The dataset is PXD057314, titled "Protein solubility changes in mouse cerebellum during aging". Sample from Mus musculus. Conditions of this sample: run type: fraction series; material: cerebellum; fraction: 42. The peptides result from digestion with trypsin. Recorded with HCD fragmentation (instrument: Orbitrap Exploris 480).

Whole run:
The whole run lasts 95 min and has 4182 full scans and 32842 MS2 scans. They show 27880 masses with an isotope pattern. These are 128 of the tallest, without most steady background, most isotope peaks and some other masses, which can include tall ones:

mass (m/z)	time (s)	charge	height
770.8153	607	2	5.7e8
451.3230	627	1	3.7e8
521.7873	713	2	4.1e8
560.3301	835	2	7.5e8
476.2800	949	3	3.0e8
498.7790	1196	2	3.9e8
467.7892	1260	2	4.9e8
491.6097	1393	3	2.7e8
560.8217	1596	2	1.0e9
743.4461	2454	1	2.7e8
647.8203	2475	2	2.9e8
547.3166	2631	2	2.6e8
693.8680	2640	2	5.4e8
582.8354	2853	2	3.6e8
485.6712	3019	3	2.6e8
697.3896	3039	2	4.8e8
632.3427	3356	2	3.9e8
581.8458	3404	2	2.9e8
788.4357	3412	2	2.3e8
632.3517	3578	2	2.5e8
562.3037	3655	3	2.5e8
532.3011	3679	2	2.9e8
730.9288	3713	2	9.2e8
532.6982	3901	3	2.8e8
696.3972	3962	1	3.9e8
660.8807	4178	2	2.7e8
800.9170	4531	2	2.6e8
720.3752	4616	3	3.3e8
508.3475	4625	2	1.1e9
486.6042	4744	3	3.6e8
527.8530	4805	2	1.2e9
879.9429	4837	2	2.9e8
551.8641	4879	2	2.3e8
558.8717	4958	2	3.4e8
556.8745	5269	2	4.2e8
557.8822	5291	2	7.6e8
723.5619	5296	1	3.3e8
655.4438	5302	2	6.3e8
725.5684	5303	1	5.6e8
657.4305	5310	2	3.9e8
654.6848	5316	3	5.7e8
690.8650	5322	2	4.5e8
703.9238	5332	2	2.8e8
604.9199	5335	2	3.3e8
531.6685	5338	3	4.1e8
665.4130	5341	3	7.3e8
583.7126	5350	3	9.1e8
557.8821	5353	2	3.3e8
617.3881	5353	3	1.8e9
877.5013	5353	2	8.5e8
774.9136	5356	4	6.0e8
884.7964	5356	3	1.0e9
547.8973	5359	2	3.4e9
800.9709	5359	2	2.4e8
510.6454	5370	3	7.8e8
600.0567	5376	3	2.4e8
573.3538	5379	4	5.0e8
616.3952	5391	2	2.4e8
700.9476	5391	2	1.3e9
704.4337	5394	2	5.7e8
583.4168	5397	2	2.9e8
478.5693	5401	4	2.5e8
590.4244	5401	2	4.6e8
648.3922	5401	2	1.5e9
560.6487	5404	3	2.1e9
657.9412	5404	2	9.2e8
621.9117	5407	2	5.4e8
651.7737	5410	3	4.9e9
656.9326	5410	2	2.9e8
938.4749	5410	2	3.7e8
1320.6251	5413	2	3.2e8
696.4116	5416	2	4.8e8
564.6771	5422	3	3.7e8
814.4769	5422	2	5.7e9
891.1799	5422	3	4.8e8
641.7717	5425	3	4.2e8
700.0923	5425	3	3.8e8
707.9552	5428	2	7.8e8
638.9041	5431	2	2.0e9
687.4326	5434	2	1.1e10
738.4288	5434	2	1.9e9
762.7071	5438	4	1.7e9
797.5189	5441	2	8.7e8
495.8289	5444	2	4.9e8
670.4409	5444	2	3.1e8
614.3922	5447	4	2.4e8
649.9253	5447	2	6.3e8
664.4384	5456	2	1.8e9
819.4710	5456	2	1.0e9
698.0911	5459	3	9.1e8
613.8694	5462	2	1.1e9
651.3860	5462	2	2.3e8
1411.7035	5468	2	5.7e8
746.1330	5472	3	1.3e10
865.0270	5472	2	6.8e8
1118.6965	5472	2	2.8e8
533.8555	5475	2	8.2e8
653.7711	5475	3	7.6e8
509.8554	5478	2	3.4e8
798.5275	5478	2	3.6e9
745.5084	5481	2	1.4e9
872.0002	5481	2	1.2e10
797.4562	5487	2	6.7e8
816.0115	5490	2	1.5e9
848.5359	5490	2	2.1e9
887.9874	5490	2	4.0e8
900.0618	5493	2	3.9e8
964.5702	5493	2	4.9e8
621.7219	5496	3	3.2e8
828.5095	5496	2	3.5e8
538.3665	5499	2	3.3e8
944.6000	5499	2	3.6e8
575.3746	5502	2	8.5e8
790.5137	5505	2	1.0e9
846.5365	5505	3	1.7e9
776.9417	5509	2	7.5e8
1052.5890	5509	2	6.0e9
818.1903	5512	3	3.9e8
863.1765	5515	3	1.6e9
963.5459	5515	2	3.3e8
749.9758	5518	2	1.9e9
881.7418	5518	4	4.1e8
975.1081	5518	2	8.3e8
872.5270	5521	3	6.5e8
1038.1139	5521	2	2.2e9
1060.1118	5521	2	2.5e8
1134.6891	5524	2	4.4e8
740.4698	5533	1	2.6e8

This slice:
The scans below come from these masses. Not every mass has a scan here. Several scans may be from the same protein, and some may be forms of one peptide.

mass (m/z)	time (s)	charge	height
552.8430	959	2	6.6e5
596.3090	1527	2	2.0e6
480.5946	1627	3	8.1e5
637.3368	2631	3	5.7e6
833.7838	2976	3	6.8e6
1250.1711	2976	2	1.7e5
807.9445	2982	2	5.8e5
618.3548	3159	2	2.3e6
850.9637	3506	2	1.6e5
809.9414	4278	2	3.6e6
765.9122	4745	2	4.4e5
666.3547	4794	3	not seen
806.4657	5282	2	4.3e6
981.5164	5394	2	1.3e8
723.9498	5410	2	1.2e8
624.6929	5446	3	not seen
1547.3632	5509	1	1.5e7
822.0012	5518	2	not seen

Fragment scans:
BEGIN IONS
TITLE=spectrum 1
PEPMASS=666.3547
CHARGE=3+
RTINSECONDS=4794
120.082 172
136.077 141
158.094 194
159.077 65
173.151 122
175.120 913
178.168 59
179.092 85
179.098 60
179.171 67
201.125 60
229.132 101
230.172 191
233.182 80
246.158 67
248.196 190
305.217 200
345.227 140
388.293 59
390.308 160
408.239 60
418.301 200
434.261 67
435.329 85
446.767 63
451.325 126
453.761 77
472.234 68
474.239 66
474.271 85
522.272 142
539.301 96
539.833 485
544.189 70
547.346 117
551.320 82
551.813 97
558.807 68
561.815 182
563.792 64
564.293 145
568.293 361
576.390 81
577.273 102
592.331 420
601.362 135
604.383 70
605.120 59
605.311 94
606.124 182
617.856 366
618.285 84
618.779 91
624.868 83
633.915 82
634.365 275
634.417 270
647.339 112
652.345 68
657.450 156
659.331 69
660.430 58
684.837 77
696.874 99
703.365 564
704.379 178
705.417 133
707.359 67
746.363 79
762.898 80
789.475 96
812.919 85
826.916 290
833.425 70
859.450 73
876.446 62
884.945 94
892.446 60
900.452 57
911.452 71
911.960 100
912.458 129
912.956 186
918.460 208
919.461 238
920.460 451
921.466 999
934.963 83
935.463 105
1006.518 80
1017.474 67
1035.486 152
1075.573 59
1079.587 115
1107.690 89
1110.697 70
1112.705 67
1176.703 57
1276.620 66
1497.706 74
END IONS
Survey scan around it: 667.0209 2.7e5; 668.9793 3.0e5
Sequence: (tmtpro)-TADLTRDSEVMEVAR (0.99)
Marked peaks: 175.12 is y1, 246.16 is y2, 345.23 is y3, 474.27 is y4, 605.31 is y5, 704.38 is y6, 833.43 is y7, 920.46 is y8, 1035.49 is y9, 703.37 is y12++, 592.33 is b3, 705.42 is b4, 539.30 is b7++, 647.34 is b9++, 696.87 is b10++, 826.92 is b12++, 876.45 is b13++, 158.09 is y1-NH3, 229.13 is y2-NH3, 1017.47 is y9-H2O, 305.22 is cleaved tag

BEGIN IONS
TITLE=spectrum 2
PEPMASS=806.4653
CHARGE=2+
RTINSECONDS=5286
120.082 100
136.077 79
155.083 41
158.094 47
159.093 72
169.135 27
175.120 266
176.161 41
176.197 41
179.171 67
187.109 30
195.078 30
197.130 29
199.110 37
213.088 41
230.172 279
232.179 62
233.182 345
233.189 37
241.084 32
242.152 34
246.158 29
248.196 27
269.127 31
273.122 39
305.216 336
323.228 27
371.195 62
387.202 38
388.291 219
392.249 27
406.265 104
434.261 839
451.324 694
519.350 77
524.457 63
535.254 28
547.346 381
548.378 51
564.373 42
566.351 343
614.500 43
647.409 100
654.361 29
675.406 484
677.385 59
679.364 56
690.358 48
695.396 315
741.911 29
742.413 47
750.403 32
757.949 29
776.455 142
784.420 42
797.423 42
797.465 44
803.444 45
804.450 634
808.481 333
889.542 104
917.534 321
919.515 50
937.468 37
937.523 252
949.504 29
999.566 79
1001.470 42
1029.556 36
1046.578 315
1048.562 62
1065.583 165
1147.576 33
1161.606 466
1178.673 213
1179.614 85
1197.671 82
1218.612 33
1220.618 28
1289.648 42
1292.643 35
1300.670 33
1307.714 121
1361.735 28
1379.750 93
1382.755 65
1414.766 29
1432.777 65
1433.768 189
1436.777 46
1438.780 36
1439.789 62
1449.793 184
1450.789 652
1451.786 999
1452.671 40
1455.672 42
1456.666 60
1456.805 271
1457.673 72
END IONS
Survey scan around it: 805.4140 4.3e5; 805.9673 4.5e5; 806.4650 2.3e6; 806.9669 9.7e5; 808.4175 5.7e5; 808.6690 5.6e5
Sequence: (tmtpro)-EIQELEDK(tmtpro) (0.75); else something else (0.25)
Marked peaks: 451.32 is y1, 566.35 is y2, 695.40 is y3, 808.48 is y4, 937.52 is y5, 1065.58 is y6, 1178.67 is y7, 434.26 is b1, 547.35 is b2, 675.41 is b3, 804.45 is b4, 917.53 is b5, 1046.58 is b6, 1161.61 is b7, 677.39 is y3-H2O, 919.52 is y5-H2O, 1048.56 is y6-NH3, 1029.56 is b6-NH3, 406.27 is a1, 519.35 is a2, 647.41 is a3, 776.46 is a4, 889.54 is a5, 797.47 is parent-H2O++, 242.15 is int(IQ), 371.20 is int(IQE), 305.22 is cleaved tag

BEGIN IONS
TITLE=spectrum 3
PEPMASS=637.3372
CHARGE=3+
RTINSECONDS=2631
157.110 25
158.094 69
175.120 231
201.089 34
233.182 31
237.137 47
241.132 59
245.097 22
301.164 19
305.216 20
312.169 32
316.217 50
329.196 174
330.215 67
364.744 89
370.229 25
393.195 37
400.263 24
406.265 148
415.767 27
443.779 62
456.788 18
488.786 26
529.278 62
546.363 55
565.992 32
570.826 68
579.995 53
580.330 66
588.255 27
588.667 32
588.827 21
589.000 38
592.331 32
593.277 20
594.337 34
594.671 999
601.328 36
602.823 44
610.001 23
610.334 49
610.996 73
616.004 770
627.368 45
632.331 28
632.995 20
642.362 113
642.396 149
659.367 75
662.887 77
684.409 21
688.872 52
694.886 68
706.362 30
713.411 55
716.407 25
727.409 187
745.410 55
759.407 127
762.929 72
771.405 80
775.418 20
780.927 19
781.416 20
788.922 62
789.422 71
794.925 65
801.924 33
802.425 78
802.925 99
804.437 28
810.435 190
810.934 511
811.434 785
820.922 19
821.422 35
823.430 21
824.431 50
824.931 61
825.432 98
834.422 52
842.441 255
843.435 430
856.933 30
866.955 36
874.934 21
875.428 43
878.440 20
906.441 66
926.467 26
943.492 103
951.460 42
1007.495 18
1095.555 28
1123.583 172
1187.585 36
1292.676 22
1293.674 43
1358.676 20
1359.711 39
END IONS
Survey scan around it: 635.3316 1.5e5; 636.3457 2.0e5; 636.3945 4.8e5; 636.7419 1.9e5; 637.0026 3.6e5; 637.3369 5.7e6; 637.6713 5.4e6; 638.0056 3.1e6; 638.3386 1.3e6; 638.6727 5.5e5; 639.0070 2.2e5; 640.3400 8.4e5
Sequence: (tmtpro)-TPRPM(ox)TAELAEAM(ox)R (0.90)
Marked peaks: 175.12 is y1, 393.20 is y3, 593.28 is y5, 706.36 is y6, 906.44 is y8, 1007.50 is y9, 406.27 is b1, 330.22 is b3++, 602.82 is b8++, 659.37 is b9++, 694.89 is b10++, 759.41 is b11++, 794.93 is b12++, 157.11 is y1-H2O, 158.09 is y1-NH3, 329.20 is y3-CH4SO, 529.28 is y5-CH4SO, 642.36 is y6-CH4SO, 771.41 is y7-CH4SO, 842.44 is y8-CH4SO, 943.49 is y9-CH4SO, 1187.59 is y11-CH4SO, 642.40 is b3-NH3, 370.23 is b4-NH3++, 616.00 is parent-CH4SO+++, 305.22 is cleaved tag

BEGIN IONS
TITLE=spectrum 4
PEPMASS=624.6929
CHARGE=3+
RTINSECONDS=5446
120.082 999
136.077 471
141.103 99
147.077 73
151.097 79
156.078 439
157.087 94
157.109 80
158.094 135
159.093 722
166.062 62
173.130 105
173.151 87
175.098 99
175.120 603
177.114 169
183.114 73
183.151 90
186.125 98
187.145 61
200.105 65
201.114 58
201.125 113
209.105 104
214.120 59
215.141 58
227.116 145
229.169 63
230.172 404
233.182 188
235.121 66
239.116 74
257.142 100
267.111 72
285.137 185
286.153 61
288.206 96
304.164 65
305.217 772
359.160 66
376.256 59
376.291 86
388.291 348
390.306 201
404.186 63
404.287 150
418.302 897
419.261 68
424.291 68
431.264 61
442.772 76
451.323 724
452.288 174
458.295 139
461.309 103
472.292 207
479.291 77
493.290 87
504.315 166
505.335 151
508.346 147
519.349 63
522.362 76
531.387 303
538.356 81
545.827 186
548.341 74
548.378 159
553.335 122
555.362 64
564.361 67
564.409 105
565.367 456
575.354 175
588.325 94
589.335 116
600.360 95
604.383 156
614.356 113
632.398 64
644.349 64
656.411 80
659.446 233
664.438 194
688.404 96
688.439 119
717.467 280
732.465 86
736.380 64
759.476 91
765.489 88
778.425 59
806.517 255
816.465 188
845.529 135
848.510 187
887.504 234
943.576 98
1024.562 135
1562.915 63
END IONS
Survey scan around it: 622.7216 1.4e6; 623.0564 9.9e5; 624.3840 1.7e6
Sequence: (tmtpro)-LWLMHAQVATIER (0.99)
Marked peaks: 175.12 is y1, 304.16 is y2, 589.34 is y5, 688.40 is y6, 816.47 is y7, 887.50 is y8, 1024.56 is y9, 418.30 is b1, 604.38 is b2, 717.47 is b3, 848.51 is b4, 493.29 is b5++, 157.11 is y1-H2O, 158.09 is y1-NH3, 286.15 is y2-H2O, 390.31 is a1, 159.09 is W immonium, 305.22 is cleaved tag

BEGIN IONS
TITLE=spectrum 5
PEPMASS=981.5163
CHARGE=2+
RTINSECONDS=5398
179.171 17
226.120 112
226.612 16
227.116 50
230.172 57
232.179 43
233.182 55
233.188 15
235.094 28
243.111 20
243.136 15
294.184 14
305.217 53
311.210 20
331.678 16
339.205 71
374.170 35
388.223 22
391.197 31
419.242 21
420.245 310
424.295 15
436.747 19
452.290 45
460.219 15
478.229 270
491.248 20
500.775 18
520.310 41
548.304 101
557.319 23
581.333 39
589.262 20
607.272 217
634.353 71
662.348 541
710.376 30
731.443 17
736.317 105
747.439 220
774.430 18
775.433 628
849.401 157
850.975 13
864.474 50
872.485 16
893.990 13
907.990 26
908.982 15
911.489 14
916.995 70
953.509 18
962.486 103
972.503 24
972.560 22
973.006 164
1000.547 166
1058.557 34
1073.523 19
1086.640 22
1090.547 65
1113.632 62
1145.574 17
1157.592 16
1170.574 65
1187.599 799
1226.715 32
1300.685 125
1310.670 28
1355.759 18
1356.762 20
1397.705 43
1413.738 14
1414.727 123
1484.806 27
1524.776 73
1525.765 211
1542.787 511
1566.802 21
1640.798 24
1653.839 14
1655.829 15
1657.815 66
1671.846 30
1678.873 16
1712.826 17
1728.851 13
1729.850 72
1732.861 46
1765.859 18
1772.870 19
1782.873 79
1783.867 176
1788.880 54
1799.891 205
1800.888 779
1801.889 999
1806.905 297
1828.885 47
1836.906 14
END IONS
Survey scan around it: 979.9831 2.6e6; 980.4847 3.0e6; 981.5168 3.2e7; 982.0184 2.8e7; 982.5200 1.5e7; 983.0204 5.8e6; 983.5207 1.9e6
Sequence: (tmtpro)-DQNLPQILEESRSE (0.99)
Marked peaks: 235.09 is y2, 391.20 is y3, 478.23 is y4, 607.27 is y5, 736.32 is y6, 849.40 is y7, 962.49 is y8, 1090.55 is y9, 1187.60 is y10, 1300.69 is y11, 1414.73 is y12, 1542.79 is y13, 420.25 is b1, 548.30 is b2, 662.35 is b3, 775.43 is b4, 872.49 is b5, 1000.55 is b6, 1113.63 is b7, 1226.72 is b8, 1355.76 is b9, 1484.81 is b10, 864.47 is b12++, 907.99 is b13++, 374.17 is y3-NH3, 460.22 is y4-H2O, 589.26 is y5-H2O, 1073.52 is y9-NH3, 1170.57 is y10-NH3, 1397.71 is y12-NH3, 1524.78 is y13-H2O, 1525.77 is y13-NH3, 520.31 is a2, 634.35 is a3, 747.44 is a4, 972.50 is parent-H2O++, 973.01 is parent-NH3++, 226.12 is int(PQ), 243.11 is int(QN), 243.14 is int(LE), 339.21 is int(LPQ), 452.29 is int(LPQI), 581.33 is int(PQILE), 710.38 is int(PQILEE), 305.22 is cleaved tag, 1356.76 is b9 isotope

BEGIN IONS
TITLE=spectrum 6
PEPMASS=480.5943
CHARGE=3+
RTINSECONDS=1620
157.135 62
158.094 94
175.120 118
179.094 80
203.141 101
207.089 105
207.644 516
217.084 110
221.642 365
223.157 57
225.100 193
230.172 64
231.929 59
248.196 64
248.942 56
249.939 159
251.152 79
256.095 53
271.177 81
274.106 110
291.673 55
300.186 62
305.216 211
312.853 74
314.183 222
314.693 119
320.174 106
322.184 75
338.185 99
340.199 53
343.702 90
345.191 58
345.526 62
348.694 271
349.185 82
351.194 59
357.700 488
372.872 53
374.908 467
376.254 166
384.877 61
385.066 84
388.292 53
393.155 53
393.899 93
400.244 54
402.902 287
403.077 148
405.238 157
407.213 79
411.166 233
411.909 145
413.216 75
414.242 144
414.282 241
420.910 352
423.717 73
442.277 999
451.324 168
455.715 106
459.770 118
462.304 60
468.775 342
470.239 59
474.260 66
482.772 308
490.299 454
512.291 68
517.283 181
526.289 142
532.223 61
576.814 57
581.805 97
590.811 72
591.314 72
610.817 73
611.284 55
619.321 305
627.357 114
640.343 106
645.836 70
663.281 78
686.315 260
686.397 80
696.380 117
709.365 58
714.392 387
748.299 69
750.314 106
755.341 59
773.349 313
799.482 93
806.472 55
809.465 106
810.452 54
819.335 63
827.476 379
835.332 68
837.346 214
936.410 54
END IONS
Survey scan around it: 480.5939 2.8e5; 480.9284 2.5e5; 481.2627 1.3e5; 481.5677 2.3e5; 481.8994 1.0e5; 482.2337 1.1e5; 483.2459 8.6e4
Sequence: (tmtpro)-ANHSLHSEGAI (0.99)
Marked peaks: 203.14 is y2, 407.21 is y8++, 376.25 is b1, 490.30 is b2, 627.36 is b3, 314.18 is b3++, 714.39 is b4, 357.70 is b4++, 827.48 is b5, 414.24 is b5++, 482.77 is b6++, 526.29 is b7++, 590.81 is b8++, 619.32 is b9++, 696.38 is b4-H2O, 348.69 is b4-H2O++, 349.19 is b4-NH3++, 809.47 is b5-H2O, 810.45 is b5-NH3, 405.24 is b5-H2O++, 474.26 is b6-NH3++, 517.28 is b7-H2O++, 581.81 is b8-H2O++, 645.84 is b10-H2O++, 462.30 is a2, 686.40 is a4, 799.48 is a5, 256.10 is int(SEG-H2O), 274.11 is int(SEG), 320.17 is int(HSL-H2O), 338.19 is int(HSL), 411.17 is int(HSEG), 305.22 is cleaved tag, 591.31 is b8++ isotope

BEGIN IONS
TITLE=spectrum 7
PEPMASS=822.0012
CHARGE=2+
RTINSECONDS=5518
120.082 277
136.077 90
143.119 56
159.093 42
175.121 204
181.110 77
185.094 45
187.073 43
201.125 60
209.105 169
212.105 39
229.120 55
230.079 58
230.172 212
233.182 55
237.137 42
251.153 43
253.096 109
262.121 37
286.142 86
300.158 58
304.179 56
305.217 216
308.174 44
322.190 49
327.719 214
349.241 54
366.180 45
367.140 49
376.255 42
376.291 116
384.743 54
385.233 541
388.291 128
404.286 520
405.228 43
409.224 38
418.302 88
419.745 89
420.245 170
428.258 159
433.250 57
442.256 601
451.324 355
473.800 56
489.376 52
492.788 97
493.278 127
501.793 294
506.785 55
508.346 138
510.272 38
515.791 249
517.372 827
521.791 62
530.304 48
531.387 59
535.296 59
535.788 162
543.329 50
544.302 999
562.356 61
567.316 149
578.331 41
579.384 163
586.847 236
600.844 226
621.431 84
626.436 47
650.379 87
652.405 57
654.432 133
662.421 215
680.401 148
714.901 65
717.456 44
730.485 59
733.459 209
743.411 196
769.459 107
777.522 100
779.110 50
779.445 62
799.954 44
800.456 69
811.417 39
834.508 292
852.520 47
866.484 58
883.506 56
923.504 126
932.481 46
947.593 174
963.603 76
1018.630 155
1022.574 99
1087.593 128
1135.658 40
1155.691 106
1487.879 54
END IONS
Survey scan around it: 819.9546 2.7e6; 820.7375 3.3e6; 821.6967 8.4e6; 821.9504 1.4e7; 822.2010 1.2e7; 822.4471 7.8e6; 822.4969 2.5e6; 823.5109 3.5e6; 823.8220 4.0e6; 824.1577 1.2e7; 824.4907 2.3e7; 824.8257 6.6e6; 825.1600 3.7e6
Sequence: (tmtpro)-DFIWGVIGK(tmtpro) (0.90)
Marked peaks: 451.32 is y1, 508.35 is y2, 621.43 is y3, 777.52 is y5, 963.60 is y6, 420.25 is b1, 567.32 is b2, 680.40 is b3, 866.48 is b4, 923.50 is b5, 1022.57 is b6, 1135.66 is b7, 652.41 is a3, 120.08 is F immonium, 159.09 is W immonium, 305.22 is cleaved tag

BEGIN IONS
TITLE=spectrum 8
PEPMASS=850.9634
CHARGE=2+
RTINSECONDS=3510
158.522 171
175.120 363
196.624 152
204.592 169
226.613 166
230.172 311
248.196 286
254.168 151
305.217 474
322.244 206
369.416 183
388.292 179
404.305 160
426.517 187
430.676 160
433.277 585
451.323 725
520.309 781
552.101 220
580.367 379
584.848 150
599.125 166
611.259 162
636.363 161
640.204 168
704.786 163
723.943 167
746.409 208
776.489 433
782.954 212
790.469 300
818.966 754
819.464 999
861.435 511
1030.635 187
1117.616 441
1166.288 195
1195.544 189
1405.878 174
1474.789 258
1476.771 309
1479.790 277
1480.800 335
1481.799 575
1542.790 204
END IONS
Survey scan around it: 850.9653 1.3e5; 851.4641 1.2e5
Sequence: (tmtpro)-QSPEDM(ox)LEK(tmtpro) (0.99)
Marked peaks: 451.32 is y1, 580.37 is y2, 433.28 is b1, 520.31 is b2, 746.41 is b4, 861.44 is b5, 776.49 is y4-CH4SO, 1117.62 is y7-CH4SO, 818.97 is parent-CH4SO++, 305.22 is cleaved tag, 819.46 is parent-CH4SO++ isotope

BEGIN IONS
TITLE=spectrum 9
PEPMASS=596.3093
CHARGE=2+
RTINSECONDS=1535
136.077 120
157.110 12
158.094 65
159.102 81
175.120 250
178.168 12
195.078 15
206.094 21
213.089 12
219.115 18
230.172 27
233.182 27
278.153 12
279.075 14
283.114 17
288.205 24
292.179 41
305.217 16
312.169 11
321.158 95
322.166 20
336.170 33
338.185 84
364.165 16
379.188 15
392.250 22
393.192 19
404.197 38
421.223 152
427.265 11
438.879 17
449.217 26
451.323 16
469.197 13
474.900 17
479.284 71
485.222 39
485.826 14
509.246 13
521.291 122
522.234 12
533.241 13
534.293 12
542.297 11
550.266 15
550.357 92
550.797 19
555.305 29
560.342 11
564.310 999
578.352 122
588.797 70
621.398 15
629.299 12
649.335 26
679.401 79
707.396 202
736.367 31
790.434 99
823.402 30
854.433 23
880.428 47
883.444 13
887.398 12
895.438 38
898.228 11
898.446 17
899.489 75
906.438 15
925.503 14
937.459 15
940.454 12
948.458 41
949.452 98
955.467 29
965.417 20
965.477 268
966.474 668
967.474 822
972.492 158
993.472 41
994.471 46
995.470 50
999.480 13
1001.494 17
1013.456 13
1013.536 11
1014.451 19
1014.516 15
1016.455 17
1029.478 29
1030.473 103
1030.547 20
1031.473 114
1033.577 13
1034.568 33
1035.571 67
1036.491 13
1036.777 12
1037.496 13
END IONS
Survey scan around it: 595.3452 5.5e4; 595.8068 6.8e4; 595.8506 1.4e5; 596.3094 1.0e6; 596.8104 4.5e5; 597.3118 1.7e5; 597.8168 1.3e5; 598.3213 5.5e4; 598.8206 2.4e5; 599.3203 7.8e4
Sequence: (tmtpro)-SSVEM(ox)YR (0.99)
Marked peaks: 175.12 is y1, 338.19 is y2, 485.22 is y3, 392.25 is b1, 479.28 is b2, 578.35 is b3, 707.40 is b4, 854.43 is b5, 157.11 is y1-H2O, 158.09 is y1-NH3, 321.16 is y2-NH3, 421.22 is y3-CH4SO, 550.27 is y4-CH4SO, 649.34 is y5-CH4SO, 736.37 is y6-CH4SO, 560.34 is b3-H2O, 790.43 is b5-CH4SO, 999.48 is b6-H2O, 550.36 is a3, 679.40 is a4, 564.31 is parent-CH4SO++, 136.08 is Y immonium, 305.22 is cleaved tag

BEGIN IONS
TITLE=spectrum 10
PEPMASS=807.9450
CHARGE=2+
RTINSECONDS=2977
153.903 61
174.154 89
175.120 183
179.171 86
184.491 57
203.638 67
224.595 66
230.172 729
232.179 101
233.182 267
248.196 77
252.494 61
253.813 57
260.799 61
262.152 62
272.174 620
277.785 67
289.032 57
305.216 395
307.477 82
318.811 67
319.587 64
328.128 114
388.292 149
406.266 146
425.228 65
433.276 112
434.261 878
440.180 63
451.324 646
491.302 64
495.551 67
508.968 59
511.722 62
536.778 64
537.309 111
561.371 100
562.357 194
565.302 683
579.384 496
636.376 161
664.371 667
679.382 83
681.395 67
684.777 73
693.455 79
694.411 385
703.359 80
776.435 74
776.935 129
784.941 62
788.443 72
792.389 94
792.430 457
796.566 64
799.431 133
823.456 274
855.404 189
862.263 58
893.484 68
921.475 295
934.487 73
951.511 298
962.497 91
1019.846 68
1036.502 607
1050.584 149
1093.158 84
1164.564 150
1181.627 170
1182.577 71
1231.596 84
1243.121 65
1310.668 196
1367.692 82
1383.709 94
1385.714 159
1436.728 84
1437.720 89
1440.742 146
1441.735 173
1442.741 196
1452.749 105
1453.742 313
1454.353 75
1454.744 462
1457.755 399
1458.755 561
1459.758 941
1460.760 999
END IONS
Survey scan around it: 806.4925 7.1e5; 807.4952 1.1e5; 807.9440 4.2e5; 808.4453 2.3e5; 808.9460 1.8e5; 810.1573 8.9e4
Sequence: (tmtpro)-EMVQEDQK(tmtpro) (0.99)
Marked peaks: 451.32 is y1, 579.38 is y2, 694.41 is y3, 823.46 is y4, 951.51 is y5, 1050.58 is y6, 1181.63 is y7, 434.26 is b1, 565.30 is b2, 664.37 is b3, 792.43 is b4, 921.48 is b5, 1036.50 is b6, 1164.56 is b7, 561.37 is y2-H2O, 562.36 is y2-NH3, 934.49 is y5-NH3, 406.27 is a1, 537.31 is a2, 636.38 is a3, 893.48 is a5, 799.43 is parent-NH3++, 305.22 is cleaved tag

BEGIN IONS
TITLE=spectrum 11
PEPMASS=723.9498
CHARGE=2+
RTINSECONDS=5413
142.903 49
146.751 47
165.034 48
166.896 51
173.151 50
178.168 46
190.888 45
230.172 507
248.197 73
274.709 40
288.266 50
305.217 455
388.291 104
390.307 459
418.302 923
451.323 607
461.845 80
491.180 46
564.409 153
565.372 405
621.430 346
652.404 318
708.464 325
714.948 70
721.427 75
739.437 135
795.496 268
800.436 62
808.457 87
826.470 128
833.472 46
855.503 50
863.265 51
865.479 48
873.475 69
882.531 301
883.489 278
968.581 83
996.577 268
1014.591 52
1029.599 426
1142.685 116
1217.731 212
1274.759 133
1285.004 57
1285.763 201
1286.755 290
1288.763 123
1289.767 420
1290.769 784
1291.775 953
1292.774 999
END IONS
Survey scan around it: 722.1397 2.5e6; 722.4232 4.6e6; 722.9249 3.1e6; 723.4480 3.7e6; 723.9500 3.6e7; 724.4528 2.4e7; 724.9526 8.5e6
Sequence: (tmtpro)-LFSSSGLK(tmtpro) (0.99)
Marked peaks: 451.32 is y1, 564.41 is y2, 621.43 is y3, 708.46 is y4, 795.50 is y5, 882.53 is y6, 1029.60 is y7, 418.30 is b1, 565.37 is b2, 652.40 is b3, 739.44 is b4, 826.47 is b5, 883.49 is b6, 996.58 is b7, 721.43 is b4-H2O, 808.46 is b5-H2O, 865.48 is b6-H2O, 390.31 is a1, 968.58 is a7, 714.95 is parent-H2O++, 305.22 is cleaved tag

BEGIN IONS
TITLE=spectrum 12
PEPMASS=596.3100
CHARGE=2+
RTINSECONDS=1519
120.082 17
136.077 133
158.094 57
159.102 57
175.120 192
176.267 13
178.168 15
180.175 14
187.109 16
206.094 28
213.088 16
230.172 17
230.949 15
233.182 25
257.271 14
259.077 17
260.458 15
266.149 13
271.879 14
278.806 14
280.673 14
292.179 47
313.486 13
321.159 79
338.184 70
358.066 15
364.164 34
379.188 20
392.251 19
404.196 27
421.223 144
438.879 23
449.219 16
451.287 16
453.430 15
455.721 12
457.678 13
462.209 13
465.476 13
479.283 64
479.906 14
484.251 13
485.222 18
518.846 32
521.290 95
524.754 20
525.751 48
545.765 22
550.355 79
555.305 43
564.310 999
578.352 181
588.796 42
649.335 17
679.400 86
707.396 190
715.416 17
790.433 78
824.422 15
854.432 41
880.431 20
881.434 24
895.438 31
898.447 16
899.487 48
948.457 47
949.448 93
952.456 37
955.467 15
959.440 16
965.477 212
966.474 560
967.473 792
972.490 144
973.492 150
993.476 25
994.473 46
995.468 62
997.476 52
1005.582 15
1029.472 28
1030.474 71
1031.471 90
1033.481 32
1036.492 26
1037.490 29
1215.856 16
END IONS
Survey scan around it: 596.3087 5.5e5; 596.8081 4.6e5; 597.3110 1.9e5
Same precursor as scan 9 and at about the same time. Shared peaks include scan 9's b1, b2, b3, b4, b5, y1, y2 and y3.
Sequence: (tmtpro)-SSVEM(ox)YR (0.99)
Marked peaks: 175.12 is y1, 338.18 is y2, 485.22 is y3, 392.25 is b1, 479.28 is b2, 578.35 is b3, 707.40 is b4, 854.43 is b5, 158.09 is y1-NH3, 321.16 is y2-NH3, 421.22 is y3-CH4SO, 649.34 is y5-CH4SO, 790.43 is b5-CH4SO, 451.29 is a2, 550.36 is a3, 679.40 is a4, 564.31 is parent-CH4SO++, 136.08 is Y immonium

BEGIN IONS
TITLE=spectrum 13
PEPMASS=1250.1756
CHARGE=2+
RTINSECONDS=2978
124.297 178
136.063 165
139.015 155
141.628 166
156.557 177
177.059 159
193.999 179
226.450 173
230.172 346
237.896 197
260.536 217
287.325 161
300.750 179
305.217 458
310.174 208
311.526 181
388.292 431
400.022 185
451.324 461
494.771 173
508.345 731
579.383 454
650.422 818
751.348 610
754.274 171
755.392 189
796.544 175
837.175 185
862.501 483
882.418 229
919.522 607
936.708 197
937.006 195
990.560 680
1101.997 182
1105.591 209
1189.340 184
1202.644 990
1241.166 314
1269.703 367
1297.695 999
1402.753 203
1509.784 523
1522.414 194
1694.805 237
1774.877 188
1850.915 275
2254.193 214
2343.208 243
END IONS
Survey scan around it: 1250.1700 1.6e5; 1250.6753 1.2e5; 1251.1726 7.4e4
Sequence: (tmtpro)-SDEDNK(tmtpro)PDAGPDAAGK(tmtpro) (0.99)
Marked peaks: 451.32 is y1, 508.35 is y2, 579.38 is y3, 650.42 is y4, 862.50 is y6, 919.52 is y7, 990.56 is y8, 1105.59 is y9, 1202.64 is y10, 751.35 is b4, 1297.70 is b6, 1509.78 is b8, 755.39 is b8++, 1269.70 is a6, 1241.17 is parent-H2O++, 305.22 is cleaved tag

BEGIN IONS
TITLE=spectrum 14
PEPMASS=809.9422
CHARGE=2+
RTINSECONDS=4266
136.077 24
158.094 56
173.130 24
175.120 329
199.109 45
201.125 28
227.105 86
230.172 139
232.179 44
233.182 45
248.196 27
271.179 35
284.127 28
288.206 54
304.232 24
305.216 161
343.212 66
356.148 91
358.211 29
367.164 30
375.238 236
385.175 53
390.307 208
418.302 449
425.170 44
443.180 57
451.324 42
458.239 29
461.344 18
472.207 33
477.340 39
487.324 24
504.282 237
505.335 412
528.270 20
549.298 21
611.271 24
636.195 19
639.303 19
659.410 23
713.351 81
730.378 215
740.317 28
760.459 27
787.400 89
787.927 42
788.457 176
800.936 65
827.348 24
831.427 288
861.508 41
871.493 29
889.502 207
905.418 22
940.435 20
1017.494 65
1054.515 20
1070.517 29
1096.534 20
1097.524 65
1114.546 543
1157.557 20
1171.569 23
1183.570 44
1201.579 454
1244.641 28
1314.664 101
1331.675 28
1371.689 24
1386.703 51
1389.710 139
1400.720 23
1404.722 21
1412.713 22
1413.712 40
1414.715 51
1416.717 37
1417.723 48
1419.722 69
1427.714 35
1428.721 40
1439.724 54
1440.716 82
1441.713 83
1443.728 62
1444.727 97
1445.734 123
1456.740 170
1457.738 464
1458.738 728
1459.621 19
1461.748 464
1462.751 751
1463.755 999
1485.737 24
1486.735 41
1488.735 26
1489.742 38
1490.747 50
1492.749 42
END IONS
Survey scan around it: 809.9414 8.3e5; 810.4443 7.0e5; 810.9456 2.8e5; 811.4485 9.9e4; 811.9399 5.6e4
Sequence: (tmtpro)-LSPGETPEESLR (0.99)
Marked peaks: 175.12 is y1, 288.21 is y2, 375.24 is y3, 504.28 is y4, 730.38 is y6, 831.43 is y7, 1017.49 is y9, 1114.55 is y10, 1201.58 is y11, 418.30 is b1, 505.34 is b2, 659.41 is b4, 788.46 is b5, 889.50 is b6, 1244.64 is b9, 1331.68 is b10, 158.09 is y1-NH3, 271.18 is y2-NH3, 358.21 is y3-NH3, 713.35 is y6-NH3, 1096.53 is y10-H2O, 1097.52 is y10-NH3, 1183.57 is y11-H2O, 487.32 is b2-H2O, 871.49 is b6-H2O, 390.31 is a1, 477.34 is a2, 760.46 is a5, 861.51 is a6, 800.94 is parent-H2O++, 173.13 is int(SL-CO), 199.11 is int(TP), 201.13 is int(SL), 227.11 is int(PE), 284.13 is int(PGE), 356.15 is int(PEE), 385.18 is int(PGET), 443.18 is int(PEES), 611.27 is int(PGETPE), 305.22 is cleaved tag

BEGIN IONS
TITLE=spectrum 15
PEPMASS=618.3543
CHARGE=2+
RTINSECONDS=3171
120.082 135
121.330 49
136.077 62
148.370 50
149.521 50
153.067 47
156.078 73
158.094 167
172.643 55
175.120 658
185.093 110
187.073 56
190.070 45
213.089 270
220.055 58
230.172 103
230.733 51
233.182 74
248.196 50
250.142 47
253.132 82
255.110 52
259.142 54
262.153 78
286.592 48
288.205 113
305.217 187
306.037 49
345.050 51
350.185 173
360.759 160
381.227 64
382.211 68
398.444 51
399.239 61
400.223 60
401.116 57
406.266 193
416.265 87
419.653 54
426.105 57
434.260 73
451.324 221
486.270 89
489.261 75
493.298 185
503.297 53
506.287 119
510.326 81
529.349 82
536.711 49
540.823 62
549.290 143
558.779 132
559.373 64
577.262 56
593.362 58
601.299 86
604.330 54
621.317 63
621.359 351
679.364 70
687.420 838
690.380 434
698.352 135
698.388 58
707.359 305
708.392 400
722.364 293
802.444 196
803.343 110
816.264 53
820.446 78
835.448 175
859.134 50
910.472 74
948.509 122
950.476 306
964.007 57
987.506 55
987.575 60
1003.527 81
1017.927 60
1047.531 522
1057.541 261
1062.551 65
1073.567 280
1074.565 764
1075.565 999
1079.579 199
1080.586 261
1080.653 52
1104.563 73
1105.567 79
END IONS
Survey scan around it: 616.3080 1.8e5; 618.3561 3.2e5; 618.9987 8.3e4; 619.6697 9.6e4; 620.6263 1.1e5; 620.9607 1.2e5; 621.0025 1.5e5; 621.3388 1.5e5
Sequence: (tmtpro)-EDGTLQLR (0.99)
Marked peaks: 175.12 is y1, 288.21 is y2, 416.27 is y3, 529.35 is y4, 687.42 is y6, 802.44 is y7, 434.26 is b1, 549.29 is b2, 707.36 is b4, 820.45 is b5, 948.51 is b6, 158.09 is y1-NH3, 399.24 is y3-NH3, 406.27 is a1, 679.36 is a4, 400.22 is int(GTLQ), 305.22 is cleaved tag

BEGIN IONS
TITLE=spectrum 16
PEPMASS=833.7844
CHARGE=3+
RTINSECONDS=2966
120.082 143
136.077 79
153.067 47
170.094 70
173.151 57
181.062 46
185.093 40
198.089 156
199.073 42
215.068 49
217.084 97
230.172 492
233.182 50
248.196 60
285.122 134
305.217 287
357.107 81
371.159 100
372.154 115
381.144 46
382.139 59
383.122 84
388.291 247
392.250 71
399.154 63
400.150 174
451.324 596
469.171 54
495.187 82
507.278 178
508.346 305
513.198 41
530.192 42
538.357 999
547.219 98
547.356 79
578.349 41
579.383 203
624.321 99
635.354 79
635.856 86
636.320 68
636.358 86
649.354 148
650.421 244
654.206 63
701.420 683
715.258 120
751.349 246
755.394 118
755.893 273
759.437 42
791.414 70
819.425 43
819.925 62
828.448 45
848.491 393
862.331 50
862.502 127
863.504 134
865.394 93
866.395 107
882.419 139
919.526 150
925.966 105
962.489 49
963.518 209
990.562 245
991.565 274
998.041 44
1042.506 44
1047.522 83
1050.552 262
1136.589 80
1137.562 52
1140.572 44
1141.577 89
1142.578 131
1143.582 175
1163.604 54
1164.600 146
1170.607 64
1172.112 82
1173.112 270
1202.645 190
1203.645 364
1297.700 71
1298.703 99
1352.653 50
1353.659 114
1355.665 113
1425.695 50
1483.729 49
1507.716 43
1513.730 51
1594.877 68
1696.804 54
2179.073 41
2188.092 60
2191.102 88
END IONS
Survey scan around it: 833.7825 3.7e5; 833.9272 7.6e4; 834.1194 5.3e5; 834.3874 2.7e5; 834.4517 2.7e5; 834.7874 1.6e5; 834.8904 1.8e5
The same neutral mass as scan 13, in a different charge state and at about the same time. Recurring here: scan 13's y1, y2, y3, y4, y6, y7, y8 and y10.
Sequence: (tmtpro)-SDEDNK(tmtpro)PDAGPDAAGK(tmtpro) (0.99)
Marked peaks: 451.32 is y1, 508.35 is y2, 579.38 is y3, 650.42 is y4, 862.50 is y6, 919.53 is y7, 990.56 is y8, 1202.65 is y10, 392.25 is b1, 507.28 is b2, 636.32 is b3, 751.35 is b4, 865.39 is b5, 1297.70 is b6, 649.35 is b6++, 755.39 is b8++, 819.43 is b10++, 759.44 is int(DNK(tmtpro)P), 305.22 is cleaved tag, 819.93 is b10++ isotope, 863.50 is y6 isotope, 991.57 is y8 isotope, 1298.70 is b6 isotope

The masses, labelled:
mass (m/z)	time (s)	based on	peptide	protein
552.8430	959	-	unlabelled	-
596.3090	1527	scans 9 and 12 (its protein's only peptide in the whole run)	(tmtpro)-SSVEM(ox)YR	Plcb1 (or a close relative) (rests on one peptide)
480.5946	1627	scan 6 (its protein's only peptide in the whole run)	(tmtpro)-ANHSLHSEGAI	Cnnm2 (rests on one peptide)
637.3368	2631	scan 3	(tmtpro)-TPRPM(ox)TAELAEAM(ox)R	Cntnap1
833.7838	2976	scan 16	(tmtpro)-SDEDNK(tmtpro)PDAGPDAAGK(tmtpro)	Akap12
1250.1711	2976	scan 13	(tmtpro)-SDEDNK(tmtpro)PDAGPDAAGK(tmtpro)	Akap12
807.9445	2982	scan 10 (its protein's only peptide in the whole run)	(tmtpro)-EMVQEDQK(tmtpro)	Gga1 (rests on one peptide)
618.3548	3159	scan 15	(tmtpro)-EDGTLQLR	Cntnap1
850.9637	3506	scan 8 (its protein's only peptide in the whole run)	(tmtpro)-QSPEDM(ox)LEK(tmtpro)	B3galt6 (rests on one peptide)
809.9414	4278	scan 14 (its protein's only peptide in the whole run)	(tmtpro)-LSPGETPEESLR	Ppp1r18 (rests on one peptide)
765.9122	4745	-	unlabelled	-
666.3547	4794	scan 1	(tmtpro)-TADLTRDSEVMEVAR	Akap12
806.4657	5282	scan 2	(tmtpro)-EIQELEDK(tmtpro) (uncertain)	-
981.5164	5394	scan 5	(tmtpro)-DQNLPQILEESRSE	Cntnap1
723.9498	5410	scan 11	(tmtpro)-LFSSSGLK(tmtpro)	Akap12
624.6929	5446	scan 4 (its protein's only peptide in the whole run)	(tmtpro)-LWLMHAQVATIER	Lrrc4b (rests on one peptide)
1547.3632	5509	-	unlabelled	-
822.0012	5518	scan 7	(tmtpro)-DFIWGVIGK(tmtpro)	Prkce

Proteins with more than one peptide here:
- Scans 1, 11, 13 and 16: 3 peptides of A-kinase anchor protein 12 (Akap12, Q9WTQ5). These scans cover residues 503-510, 1265-1279 and 1469-1484 of its 1684 residues.
- Scans 3, 5 and 15: 3 peptides of Contactin-associated protein 1 (Cntnap1, O54991). These scans cover residues 1115-1122, 1228-1241 and 1372-1385 of its 1385 residues.